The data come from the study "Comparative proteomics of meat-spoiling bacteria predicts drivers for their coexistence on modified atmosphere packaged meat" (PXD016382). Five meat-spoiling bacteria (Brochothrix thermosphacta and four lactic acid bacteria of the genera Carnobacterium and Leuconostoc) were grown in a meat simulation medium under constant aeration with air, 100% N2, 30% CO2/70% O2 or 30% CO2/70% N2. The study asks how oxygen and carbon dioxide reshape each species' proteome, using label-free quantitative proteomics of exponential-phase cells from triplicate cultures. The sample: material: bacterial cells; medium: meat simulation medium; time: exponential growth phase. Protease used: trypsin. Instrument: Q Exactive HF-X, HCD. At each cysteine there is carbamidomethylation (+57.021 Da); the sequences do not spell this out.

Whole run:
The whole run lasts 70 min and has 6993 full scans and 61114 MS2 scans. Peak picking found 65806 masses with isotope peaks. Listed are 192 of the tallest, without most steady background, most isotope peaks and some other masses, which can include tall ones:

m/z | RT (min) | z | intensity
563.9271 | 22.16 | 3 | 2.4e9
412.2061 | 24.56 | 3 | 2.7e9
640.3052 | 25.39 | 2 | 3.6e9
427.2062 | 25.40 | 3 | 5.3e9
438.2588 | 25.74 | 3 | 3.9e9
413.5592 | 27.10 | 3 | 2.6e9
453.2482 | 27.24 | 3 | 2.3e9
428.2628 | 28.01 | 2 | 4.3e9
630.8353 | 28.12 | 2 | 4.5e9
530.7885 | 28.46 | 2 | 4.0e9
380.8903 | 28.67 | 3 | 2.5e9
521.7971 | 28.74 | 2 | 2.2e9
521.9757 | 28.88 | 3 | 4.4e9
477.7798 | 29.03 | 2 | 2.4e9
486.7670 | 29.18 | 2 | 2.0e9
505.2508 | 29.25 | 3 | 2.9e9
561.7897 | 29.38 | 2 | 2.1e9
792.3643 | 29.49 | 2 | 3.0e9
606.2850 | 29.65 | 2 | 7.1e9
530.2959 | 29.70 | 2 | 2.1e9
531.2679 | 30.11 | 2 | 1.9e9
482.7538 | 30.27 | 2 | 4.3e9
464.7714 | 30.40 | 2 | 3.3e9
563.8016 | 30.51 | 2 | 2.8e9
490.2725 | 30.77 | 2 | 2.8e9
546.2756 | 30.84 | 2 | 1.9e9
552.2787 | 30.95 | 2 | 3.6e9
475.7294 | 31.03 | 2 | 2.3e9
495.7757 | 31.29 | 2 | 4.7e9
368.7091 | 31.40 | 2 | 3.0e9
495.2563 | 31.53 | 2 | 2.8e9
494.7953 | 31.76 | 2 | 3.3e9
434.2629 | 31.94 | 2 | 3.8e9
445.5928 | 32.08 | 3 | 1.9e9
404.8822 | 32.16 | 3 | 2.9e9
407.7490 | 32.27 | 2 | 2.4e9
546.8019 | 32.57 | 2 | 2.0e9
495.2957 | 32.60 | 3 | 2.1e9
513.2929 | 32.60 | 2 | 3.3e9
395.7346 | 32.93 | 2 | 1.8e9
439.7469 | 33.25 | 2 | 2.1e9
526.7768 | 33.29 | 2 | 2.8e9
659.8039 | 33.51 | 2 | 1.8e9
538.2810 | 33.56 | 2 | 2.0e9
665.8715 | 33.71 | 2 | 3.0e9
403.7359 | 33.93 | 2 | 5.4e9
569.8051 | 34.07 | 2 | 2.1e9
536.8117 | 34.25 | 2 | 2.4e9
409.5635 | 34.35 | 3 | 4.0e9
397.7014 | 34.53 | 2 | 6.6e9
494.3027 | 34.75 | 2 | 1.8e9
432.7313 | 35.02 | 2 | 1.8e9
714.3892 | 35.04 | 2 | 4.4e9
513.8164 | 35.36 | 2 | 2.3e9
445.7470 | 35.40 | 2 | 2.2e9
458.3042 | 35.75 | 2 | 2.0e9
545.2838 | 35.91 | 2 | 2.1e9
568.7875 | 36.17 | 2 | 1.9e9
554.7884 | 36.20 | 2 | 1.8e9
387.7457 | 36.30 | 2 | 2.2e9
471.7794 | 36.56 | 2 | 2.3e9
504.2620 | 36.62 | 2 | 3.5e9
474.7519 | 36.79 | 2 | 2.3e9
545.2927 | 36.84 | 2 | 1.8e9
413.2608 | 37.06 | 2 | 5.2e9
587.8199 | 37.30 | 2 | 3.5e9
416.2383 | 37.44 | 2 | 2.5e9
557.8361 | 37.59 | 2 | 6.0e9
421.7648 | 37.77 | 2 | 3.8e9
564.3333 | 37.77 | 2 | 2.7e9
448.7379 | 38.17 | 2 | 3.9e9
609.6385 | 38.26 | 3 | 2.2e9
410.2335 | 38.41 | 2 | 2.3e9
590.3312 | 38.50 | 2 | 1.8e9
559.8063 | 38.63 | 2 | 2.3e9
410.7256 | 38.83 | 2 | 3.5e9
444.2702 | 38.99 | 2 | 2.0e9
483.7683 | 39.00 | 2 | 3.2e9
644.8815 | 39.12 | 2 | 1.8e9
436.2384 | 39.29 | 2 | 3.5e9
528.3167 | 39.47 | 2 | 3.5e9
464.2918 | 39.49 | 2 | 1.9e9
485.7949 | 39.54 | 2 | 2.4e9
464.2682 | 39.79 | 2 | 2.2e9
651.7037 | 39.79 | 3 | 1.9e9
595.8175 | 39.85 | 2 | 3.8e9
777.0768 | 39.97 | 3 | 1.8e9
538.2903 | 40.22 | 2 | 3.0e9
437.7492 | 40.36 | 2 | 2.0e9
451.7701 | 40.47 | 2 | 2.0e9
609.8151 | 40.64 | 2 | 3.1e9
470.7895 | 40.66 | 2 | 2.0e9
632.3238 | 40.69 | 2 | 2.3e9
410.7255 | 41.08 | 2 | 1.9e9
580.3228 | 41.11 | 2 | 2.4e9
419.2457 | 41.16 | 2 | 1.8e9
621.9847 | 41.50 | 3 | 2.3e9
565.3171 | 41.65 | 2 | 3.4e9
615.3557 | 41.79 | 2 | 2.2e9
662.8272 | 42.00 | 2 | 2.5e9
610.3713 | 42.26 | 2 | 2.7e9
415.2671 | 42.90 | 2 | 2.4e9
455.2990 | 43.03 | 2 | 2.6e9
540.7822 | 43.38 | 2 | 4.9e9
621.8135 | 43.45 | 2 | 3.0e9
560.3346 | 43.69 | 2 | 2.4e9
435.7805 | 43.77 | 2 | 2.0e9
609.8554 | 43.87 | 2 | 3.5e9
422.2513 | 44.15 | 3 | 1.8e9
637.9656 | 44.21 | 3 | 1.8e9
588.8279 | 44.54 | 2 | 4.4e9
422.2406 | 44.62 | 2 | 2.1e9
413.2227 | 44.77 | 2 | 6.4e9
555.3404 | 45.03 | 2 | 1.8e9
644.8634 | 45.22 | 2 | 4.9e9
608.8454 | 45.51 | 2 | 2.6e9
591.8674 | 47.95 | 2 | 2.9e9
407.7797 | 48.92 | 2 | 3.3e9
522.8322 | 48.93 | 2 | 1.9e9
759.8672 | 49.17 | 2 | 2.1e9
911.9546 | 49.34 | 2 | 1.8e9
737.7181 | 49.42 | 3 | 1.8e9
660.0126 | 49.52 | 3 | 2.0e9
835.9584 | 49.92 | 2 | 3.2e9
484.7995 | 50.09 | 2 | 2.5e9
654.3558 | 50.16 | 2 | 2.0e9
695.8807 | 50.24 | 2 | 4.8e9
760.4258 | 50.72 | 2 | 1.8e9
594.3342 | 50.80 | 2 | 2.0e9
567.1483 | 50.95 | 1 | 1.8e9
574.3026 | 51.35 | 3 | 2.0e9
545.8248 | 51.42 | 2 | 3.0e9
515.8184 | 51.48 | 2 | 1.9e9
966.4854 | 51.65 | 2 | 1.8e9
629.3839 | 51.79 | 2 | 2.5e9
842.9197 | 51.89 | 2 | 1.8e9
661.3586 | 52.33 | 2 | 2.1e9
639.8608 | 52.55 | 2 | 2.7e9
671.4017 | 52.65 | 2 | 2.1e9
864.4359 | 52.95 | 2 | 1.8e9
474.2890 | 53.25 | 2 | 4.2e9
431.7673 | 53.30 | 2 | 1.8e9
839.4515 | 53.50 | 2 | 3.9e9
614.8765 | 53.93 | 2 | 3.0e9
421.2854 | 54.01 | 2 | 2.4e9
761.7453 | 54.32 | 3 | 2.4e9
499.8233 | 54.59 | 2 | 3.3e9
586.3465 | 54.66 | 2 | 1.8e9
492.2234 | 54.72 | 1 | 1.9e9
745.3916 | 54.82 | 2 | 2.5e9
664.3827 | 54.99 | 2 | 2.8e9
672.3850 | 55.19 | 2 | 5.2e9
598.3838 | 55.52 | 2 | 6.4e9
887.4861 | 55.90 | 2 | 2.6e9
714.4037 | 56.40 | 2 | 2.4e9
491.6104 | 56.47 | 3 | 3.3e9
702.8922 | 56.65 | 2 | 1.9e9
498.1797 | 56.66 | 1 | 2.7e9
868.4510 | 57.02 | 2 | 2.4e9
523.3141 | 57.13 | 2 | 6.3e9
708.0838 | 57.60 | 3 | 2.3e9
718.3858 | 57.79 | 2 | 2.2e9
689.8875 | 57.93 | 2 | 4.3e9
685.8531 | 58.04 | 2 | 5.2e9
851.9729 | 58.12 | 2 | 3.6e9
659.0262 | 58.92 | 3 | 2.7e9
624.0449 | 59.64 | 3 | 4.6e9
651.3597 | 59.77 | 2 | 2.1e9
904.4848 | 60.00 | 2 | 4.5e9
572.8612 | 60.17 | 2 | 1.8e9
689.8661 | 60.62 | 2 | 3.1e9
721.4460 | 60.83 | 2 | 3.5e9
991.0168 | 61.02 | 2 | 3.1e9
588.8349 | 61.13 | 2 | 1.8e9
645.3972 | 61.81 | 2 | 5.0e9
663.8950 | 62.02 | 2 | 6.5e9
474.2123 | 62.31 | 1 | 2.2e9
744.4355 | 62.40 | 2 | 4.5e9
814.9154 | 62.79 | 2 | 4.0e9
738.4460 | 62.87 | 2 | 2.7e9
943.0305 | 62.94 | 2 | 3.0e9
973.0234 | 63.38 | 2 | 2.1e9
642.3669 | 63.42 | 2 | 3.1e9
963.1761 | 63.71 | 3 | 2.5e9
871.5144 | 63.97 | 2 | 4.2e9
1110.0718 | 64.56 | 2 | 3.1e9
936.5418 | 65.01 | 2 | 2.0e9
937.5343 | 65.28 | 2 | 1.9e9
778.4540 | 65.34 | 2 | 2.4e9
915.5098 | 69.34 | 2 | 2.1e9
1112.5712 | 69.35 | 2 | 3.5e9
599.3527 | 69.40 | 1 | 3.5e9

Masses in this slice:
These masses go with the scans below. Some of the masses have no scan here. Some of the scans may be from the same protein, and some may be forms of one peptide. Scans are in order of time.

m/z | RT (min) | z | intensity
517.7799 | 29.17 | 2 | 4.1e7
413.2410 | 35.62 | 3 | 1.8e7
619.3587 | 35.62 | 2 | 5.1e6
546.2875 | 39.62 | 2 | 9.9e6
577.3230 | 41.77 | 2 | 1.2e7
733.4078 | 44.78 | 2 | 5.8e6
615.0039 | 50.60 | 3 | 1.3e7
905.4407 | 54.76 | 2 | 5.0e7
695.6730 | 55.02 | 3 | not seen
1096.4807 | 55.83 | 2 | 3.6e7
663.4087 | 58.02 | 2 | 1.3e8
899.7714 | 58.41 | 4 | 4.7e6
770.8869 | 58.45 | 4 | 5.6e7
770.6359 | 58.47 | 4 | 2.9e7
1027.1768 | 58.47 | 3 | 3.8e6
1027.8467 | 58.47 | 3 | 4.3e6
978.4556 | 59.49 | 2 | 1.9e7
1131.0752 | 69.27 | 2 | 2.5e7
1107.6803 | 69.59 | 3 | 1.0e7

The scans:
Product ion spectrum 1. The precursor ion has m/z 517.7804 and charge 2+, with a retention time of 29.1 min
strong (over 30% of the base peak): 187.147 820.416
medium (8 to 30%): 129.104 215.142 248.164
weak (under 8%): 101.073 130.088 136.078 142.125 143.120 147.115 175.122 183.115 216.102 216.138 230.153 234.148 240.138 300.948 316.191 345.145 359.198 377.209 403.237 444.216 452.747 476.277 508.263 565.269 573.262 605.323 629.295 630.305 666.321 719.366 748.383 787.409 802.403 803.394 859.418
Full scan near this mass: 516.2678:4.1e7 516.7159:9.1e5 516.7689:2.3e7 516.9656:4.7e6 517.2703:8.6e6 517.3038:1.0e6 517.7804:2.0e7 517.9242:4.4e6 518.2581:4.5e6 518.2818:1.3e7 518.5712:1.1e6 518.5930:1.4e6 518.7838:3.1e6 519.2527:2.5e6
Interpretation: TITNEVETK
Estimated probability: 0.99
From: Methylglyoxal synthase (mgsA, A0A4R9CJ63)
Fragment annotation:
- 129.104: y1-H2O
- 130.088: y1-NH3
- 147.115: y1
- 187.147: a2
- 215.142: b2
- 216.102: int. TN
- 230.153: y2-H2O
- 248.164: y2
- 316.191: b3
- 345.145: int. TNE
- 359.198: y3-H2O
- 377.209: y3
- 444.216: int. TNEV
- 476.277: y4
- 605.323: y5
- 719.366: y6
- 802.403: y7-H2O
- 803.394: y7-NH3
- 820.416: y7

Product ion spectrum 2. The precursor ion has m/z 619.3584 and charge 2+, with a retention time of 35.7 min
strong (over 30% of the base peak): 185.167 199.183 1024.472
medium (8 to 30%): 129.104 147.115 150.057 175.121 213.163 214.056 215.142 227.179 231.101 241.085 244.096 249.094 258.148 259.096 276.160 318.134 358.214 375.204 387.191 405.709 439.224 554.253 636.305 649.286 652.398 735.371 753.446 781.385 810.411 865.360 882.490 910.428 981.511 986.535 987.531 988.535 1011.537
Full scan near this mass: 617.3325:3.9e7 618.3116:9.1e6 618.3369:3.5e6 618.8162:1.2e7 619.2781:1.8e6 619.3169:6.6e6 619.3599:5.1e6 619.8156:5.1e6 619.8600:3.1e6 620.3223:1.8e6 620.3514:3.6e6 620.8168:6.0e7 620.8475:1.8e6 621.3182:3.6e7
Interpretation: IIEETGLAVHR
Estimated probability: 0.99
From: Methylglyoxal synthase (mgsA, A0A4R9CJ63)
Fragment annotation:
- 175.121: y1
- 199.183: a2
- 227.179: b2
- 652.398: y6
- 753.446: y7
- 882.490: y8
- 1011.537: y9

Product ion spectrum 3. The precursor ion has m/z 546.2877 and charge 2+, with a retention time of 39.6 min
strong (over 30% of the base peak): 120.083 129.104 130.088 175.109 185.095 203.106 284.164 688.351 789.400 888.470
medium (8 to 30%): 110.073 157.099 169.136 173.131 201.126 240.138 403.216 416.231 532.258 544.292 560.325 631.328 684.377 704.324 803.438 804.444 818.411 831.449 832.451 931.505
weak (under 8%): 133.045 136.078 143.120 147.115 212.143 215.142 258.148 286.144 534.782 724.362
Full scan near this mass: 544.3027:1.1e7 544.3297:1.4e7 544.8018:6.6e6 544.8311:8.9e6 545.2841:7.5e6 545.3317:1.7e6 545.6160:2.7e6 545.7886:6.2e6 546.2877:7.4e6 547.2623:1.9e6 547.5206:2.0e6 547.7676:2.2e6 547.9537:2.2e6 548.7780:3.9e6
Interpretation: unknown

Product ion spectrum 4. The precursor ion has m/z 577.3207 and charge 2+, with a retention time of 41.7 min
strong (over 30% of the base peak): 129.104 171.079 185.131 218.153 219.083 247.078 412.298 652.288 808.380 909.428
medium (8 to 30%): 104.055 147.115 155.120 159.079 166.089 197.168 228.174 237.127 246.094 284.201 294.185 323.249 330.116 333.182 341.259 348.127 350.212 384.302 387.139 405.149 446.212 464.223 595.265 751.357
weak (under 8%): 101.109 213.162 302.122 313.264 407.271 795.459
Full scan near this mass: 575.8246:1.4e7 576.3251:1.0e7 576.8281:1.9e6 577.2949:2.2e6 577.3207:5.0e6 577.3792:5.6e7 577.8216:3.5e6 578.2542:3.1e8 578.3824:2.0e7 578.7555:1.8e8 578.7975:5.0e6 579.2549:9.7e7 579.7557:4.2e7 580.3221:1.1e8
Interpretation: MNIALIAHDR
Estimated probability: 0.55
Other candidates: something else 0.45
From: Methylglyoxal synthase (mgsA, A0A4R9CJ63), if the peptide is right
Fragment annotation:
- 104.055: imm. M
- 246.094: b2
- 795.459: y7

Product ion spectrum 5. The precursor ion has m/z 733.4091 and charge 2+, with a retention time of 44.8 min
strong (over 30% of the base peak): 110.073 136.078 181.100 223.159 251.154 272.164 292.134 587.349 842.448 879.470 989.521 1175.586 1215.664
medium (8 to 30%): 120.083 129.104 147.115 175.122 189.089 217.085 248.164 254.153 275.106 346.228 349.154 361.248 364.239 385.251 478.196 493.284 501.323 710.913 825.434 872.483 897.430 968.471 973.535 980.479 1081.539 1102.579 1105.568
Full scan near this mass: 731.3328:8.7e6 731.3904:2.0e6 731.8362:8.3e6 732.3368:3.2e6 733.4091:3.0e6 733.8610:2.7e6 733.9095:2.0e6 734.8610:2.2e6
Interpretation: HLLETGLDPELTK
Estimated probability: 0.99
From: Deoxyguanosinetriphosphate triphosphohydrolase (CKN69_04815, A0A7Z8D1G7)
Fragment annotation:
- 110.073: imm. H
- 129.104: y1-H2O
- 147.115: y1
- 223.159: a2
- 248.164: y2
- 251.154: b2
- 254.153: int. TGL-H2O
- 272.164: int. TGL
- 346.228: b3-H2O
- 361.248: y3
- 364.239: b3
- 493.284: b4
- 587.349: y5
- 872.483: y8
- 879.470: b8
- 973.535: y9
- 1102.579: y10
- 1105.568: b10
- 1215.664: y11

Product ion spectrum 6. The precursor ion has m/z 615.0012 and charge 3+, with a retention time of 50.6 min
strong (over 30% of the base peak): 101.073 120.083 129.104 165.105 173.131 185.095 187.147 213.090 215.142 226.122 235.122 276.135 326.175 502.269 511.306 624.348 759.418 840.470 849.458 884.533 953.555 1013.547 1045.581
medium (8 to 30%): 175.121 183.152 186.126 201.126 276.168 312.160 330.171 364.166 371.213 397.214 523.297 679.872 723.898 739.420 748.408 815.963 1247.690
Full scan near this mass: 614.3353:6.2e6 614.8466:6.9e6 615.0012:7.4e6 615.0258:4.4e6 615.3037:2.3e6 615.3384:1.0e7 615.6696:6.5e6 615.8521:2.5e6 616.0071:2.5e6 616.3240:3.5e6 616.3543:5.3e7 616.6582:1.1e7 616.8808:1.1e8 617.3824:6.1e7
Interpretation: DPLAAQPHEPDVTALIR
Estimated probability: 0.90
From: Methylglyoxal synthase (mgsA, A0A4R9CJ63)
Fragment annotation:
- 101.073: imm. Q
- 175.121: y1
- 185.095: a2
- 213.090: b2
- 312.160: int. PDV
- 326.175: b3
- 364.166: int. PHE
- 397.214: b4
- 624.348: y11^2+
- 679.872: y12-NH3^2+
- 723.898: y13^2+
- 759.418: y14^2+
- 815.963: y15^2+
- 884.533: y8
- 1247.690: y11

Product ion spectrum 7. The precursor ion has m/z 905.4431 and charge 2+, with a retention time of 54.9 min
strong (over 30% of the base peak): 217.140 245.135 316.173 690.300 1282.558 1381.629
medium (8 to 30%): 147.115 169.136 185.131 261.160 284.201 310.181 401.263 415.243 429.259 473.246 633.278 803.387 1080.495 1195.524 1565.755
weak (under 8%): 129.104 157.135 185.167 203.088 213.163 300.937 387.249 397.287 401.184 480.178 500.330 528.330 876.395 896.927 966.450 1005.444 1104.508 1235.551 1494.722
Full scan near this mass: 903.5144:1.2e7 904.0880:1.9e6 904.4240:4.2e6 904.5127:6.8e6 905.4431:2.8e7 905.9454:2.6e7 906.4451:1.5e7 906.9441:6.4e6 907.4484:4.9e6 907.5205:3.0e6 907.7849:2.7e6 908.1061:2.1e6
Interpretation: LMALVSDNYIGCYYK
Estimated probability: 0.99
From: Deoxyguanosinetriphosphate triphosphohydrolase (CKN69_04815, A0A7Z8D1G7)
Fragment annotation:
- 129.104: y1-H2O
- 147.115: y1
- 157.135: int. AL-CO
- 185.131: int. AL
- 185.167: int. LV-CO
- 203.088: int. MA
- 213.163: int. LV
- 217.140: a2
- 245.135: b2
- 284.201: int. ALV
- 310.181: y2
- 316.173: b3
- 401.263: a4
- 415.243: int. MALV
- 429.259: b4
- 473.246: y3
- 480.178: int. SDNY
- 500.330: a5
- 528.330: b5
- 633.278: y4
- 690.300: y5
- 803.387: y6
- 896.927: precursor-NH3^2+
- 966.450: y7
- 1080.495: y8
- 1195.524: y9
- 1282.558: y10
- 1381.629: y11
- 1494.722: y12
- 1565.755: y13
Probable second peptide in the scan: REDNFVDEVMSQVNK [z=2] - y2 261.160, b3 401.184, b7 876.395, b8 1005.444, b9 1104.508, b10 1235.551

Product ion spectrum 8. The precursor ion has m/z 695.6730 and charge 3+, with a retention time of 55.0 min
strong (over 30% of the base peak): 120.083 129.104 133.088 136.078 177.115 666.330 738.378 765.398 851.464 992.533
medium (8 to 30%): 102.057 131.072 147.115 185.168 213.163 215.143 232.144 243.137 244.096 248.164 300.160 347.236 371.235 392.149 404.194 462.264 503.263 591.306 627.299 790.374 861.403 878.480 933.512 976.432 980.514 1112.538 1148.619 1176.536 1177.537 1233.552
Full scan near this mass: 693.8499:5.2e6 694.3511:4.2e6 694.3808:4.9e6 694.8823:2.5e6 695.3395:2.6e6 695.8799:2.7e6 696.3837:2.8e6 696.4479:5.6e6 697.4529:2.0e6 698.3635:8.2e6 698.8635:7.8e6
Interpretation: KMGYFYADQELFEDVTK at M+1
Estimated probability: 0.99
From: Deoxyguanosinetriphosphate triphosphohydrolase (CKN69_04815, A0A7Z8D1G7)
Fragment annotation:
- 102.057: imm. E
- 120.083: imm. F
- 129.104: y1-H2O
- 136.078: imm. Y
- 147.115: y1
- 248.164: y2
- 347.236: y3
- 392.149: int. FED
- 462.264: y4
- 591.306: y5
- 627.299: b5
- 738.378: y6
- 790.374: b6
- 851.464: y7
- 861.403: b7
- 976.432: b8
- 980.514: y8
- 1233.552: b10

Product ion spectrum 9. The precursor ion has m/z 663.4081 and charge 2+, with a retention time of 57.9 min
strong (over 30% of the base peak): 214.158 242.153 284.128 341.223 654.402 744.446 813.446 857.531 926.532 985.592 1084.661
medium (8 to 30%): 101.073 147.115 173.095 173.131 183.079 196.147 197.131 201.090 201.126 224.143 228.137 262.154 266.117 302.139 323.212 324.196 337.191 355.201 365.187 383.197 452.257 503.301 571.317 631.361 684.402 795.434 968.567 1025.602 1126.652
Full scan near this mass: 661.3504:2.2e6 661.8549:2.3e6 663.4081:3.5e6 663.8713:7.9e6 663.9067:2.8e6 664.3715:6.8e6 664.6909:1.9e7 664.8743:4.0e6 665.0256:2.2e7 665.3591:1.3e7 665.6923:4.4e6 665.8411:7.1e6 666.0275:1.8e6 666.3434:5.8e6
Interpretation: QLVQILQQLSR
Estimated probability: 0.99
From: Deoxyguanosinetriphosphate triphosphohydrolase (CKN69_04815, A0A7Z8D1G7)
Fragment annotation:
- 101.073: a1
- 173.131: int. LS-CO
- 201.126: int. LS
- 214.158: a2
- 224.143: b2-H2O
- 228.137: int. VQ
- 242.153: b2
- 262.154: y2
- 323.212: b3-H2O
- 324.196: b3-NH3
- 341.223: b3
- 452.257: b4-NH3
- 503.301: y4
- 631.361: y5
- 654.402: precursor-H2O^2+
- 744.446: y6
- 857.531: y7
- 968.567: y8-NH3
- 985.592: y8
- 1084.661: y9

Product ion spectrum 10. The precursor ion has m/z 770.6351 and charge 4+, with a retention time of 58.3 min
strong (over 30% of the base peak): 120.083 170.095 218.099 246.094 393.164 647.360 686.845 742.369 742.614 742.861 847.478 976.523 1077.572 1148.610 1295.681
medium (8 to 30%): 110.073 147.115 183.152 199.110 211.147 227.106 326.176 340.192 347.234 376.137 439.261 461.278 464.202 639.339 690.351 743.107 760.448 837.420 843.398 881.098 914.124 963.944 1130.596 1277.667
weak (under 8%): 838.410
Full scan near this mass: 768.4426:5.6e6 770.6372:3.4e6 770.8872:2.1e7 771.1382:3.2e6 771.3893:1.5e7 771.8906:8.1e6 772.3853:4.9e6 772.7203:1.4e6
Interpretation: IPEVLSCAGLLHDMGNPPFGHFGEESIR
Estimated probability: 0.85
Other candidates: something else 0.15
From: Deoxyguanosinetriphosphate triphosphohydrolase (CKN69_04815, A0A7Z8D1G7)
Fragment annotation:
- 110.073: imm. H
- 120.083: imm. F
- 183.152: a2
- 211.147: b2
- 340.192: b3
- 439.261: b4
- 686.845: y12^2+
- 690.351: y6
- 742.369: y27^4+
- 742.614: y27^4+ 13C
- 742.861: y27^4+ 13C2
- 743.107: y27^4+ 13C3
- 837.420: y7
- 843.398: y23^3+
- 881.098: y24^3+
- 914.124: y25^3+
- 963.944: y17^2+
Probable second peptide in the scan: NMFATESIWNSIK [z=2] - y1 147.115, b2 246.094, y3 347.234, b3 393.164, y4 461.278, b4 464.202, y5 647.360, y6 760.448, y7 847.478, y8 976.523, y9 1077.572, y10 1148.610, y11 1295.681

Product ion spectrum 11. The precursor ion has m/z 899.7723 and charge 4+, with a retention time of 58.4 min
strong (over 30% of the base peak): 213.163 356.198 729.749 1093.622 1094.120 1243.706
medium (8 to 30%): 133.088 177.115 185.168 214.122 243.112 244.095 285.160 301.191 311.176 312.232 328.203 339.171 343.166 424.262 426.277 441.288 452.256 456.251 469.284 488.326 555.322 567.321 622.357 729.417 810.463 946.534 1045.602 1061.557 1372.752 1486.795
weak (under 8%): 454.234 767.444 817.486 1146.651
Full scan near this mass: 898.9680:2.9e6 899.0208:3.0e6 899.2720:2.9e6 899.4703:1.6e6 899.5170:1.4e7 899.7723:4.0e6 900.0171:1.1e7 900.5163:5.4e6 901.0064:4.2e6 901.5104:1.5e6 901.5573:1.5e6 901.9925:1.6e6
Interpretation: unidentified

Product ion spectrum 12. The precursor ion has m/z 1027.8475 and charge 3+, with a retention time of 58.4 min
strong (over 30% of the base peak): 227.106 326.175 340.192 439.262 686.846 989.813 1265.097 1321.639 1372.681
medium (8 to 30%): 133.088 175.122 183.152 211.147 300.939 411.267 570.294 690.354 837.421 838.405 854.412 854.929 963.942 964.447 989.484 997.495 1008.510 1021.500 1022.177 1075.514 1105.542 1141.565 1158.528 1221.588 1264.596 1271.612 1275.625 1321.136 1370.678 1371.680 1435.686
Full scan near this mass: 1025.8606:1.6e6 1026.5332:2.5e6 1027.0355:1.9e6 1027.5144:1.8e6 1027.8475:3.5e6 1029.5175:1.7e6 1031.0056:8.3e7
Interpretation: IPEVLSCAGLLHDMGNPPFGHFGEESIR at M+2
Estimated probability: 0.85
Other candidates: something else 0.15
From: Deoxyguanosinetriphosphate triphosphohydrolase (CKN69_04815, A0A7Z8D1G7)
Fragment annotation:
- 175.122: y1
- 183.152: a2
- 211.147: b2
- 227.106: int. PE
- 326.175: int. PEV
- 340.192: b3
- 411.267: a4
- 439.262: b4
- 686.846: y12^2+
- 690.354: y6
- 837.421: y7
- 963.942: y17^2+
- 964.447: y17^2+ 13C
- 989.484: y27^3+
- 989.813: y27^3+ 13C
- 1021.500: precursor-NH3^3+
- 1105.542: y20^2+
- 1264.596: y23^2+
- 1265.097: y23^2+ 13C
- 1275.625: y11
- 1321.136: y24^2+
- 1321.639: y24^2+ 13C
- 1370.678: y25^2+
- 1372.681: y12

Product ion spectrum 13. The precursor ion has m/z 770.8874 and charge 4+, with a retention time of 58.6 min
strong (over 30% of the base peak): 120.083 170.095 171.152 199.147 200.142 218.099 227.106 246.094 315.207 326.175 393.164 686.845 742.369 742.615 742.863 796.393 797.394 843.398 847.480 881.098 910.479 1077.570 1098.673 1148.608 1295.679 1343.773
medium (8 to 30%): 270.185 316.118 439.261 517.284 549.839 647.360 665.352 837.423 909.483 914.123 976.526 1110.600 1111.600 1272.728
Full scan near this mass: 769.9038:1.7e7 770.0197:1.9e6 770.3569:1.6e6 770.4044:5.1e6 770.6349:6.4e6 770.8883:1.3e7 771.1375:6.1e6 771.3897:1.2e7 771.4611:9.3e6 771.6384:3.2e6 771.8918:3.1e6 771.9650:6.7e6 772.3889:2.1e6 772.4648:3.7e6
Interpretation: IPEVLSCAGLLHDMGNPPFGHFGEESIR at M+1
Estimated probability: 0.50
Other candidates: IPEVLACAGLLHDM(ox)GNPPFGHFGEESIR at M+1 0.10; something else 0.40
From: Deoxyguanosinetriphosphate triphosphohydrolase (CKN69_04815, A0A7Z8D1G7), if the peptide is right
Fragment annotation, assuming the first:
- 120.083: imm. F
- 439.261: b4
- 686.845: y12^2+
- 742.369: y27^4+
- 742.615: y27^4+ 13C
- 742.863: y27^4+ 13C2
- 837.423: y7
- 843.398: y23^3+
- 881.098: y24^3+
- 914.123: y25^3+

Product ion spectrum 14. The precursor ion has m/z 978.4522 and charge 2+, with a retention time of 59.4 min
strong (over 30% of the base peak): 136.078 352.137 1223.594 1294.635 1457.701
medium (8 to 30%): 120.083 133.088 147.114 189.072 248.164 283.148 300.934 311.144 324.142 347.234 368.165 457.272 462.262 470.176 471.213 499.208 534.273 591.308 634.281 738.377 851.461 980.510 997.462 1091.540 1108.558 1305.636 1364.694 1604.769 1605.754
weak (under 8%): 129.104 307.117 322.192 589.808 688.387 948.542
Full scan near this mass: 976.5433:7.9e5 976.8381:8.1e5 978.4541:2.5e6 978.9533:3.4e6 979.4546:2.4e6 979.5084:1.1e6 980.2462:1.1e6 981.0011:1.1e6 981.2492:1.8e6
Interpretation: MGYFYADQELFEDVTK
Estimated probability: 0.99
From: Deoxyguanosinetriphosphate triphosphohydrolase (CKN69_04815, A0A7Z8D1G7)
Fragment annotation:
- 120.083: imm. F
- 129.104: y1-H2O
- 136.078: imm. Y
- 147.114: y1
- 189.072: b2
- 248.164: y2
- 283.148: int. YF-CO
- 311.144: int. YF
- 324.142: a3
- 347.234: y3
- 352.137: b3
- 368.165: int. GYF
- 462.262: y4
- 471.213: a4
- 499.208: b4
- 591.308: y5
- 738.377: y6
- 851.461: y7
- 980.510: y8
- 1091.540: y9-NH3
- 1108.558: y9
- 1223.594: y10
- 1294.635: y11
- 1457.701: y12
- 1604.769: y13

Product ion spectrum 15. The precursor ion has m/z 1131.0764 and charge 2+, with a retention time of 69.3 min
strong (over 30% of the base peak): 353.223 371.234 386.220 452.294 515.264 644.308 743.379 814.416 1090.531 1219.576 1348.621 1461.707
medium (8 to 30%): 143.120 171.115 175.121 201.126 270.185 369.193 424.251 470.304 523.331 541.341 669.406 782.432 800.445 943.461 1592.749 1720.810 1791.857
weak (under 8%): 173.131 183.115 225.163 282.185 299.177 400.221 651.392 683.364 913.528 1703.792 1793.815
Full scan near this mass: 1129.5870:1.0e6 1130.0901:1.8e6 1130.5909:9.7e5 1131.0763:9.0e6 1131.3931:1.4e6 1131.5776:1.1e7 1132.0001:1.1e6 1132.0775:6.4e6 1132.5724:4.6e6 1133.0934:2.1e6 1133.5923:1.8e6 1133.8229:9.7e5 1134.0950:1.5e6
Interpretation: GIVTVAQMLEEFEAVEEPNR
Estimated probability: 0.99
From: Deoxyguanosinetriphosphate triphosphohydrolase (CKN69_04815, A0A7Z8D1G7)
Fragment annotation:
- 143.120: a2
- 171.115: b2
- 173.131: int. VT-CO
- 175.121: y1
- 183.115: int. VT-H2O
- 201.126: int. VT
- 270.185: b3
- 299.177: int. VAQ
- 353.223: b4-H2O
- 369.193: y3-NH3
- 371.234: b4
- 386.220: y3
- 452.294: b5-H2O
- 470.304: b5
- 515.264: y4
- 523.331: b6-H2O
- 541.341: b6
- 644.308: y5
- 651.392: b7-H2O
- 669.406: b7
- 743.379: y6
- 782.432: b8-H2O
- 800.445: b8
- 814.416: y7
- 913.528: b9
- 943.461: y8
- 1090.531: y9
- 1219.576: y10
- 1348.621: y11
- 1461.707: y12
- 1592.749: y13
- 1703.792: y14-NH3
- 1720.810: y14
- 1791.857: y15

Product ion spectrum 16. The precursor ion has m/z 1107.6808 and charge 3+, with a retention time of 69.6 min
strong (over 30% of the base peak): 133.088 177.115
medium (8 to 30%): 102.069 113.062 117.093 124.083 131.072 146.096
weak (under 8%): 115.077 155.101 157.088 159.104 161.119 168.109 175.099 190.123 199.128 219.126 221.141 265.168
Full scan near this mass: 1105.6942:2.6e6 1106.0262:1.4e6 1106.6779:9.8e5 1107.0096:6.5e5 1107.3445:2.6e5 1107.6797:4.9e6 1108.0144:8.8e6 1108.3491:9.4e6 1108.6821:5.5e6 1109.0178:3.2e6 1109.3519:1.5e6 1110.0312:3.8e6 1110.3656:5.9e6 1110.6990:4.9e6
Interpretation: none found

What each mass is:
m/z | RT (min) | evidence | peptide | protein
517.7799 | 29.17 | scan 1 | TITNEVETK | mgsA
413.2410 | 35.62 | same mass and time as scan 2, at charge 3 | IIEETGLAVHR | mgsA
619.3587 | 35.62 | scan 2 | IIEETGLAVHR | mgsA
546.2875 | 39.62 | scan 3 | unlabelled | -
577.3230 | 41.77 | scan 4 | MNIALIAHDR (uncertain) | mgsA, if the peptide is right
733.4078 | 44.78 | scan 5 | HLLETGLDPELTK | Deoxyguanosinetriphosphate triphosphohydrolase (A0A7Z8D1G7)
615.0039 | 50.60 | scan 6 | DPLAAQPHEPDVTALIR | mgsA
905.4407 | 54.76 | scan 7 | LMALVSDNYIGCYYK | Deoxyguanosinetriphosphate triphosphohydrolase (A0A7Z8D1G7)
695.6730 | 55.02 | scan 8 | KMGYFYADQELFEDVTK at M+1 | Deoxyguanosinetriphosphate triphosphohydrolase (A0A7Z8D1G7)
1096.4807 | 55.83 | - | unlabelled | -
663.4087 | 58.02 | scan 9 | QLVQILQQLSR | Deoxyguanosinetriphosphate triphosphohydrolase (A0A7Z8D1G7)
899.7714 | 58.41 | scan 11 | unlabelled | -
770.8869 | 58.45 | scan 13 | IPEVLSCAGLLHDMGNPPFGHFGEESIR at M+1 (uncertain) | Deoxyguanosinetriphosphate triphosphohydrolase (A0A7Z8D1G7), if the peptide is right
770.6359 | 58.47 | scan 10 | IPEVLSCAGLLHDMGNPPFGHFGEESIR | Deoxyguanosinetriphosphate triphosphohydrolase (A0A7Z8D1G7)
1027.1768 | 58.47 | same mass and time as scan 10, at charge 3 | IPEVLSCAGLLHDMGNPPFGHFGEESIR | Deoxyguanosinetriphosphate triphosphohydrolase (A0A7Z8D1G7)
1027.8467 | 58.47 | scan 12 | IPEVLSCAGLLHDMGNPPFGHFGEESIR at M+2 | Deoxyguanosinetriphosphate triphosphohydrolase (A0A7Z8D1G7)
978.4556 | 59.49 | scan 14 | MGYFYADQELFEDVTK | Deoxyguanosinetriphosphate triphosphohydrolase (A0A7Z8D1G7)
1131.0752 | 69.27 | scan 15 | GIVTVAQMLEEFEAVEEPNR | Deoxyguanosinetriphosphate triphosphohydrolase (A0A7Z8D1G7)
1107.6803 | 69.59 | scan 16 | unlabelled | -

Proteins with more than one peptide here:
- Scans 1, 2 and 6: 3 peptides of Methylglyoxal synthase (mgsA, A0A4R9CJ63). These scans cover residues 41-51, 80-96 and 128-136 of its 140 residues. Scan 4 may belong here too.
- Scans 5, 7, 8, 9, 10, 12, 14 and 15: 7 peptides of Deoxyguanosinetriphosphate triphosphohydrolase (CKN69_04815, A0A7Z8D1G7). These scans cover residues 84-96, 102-129, 212-228, 263-282, 351-361 and 410-424 of its 465 residues. Scan 13 may belong here too.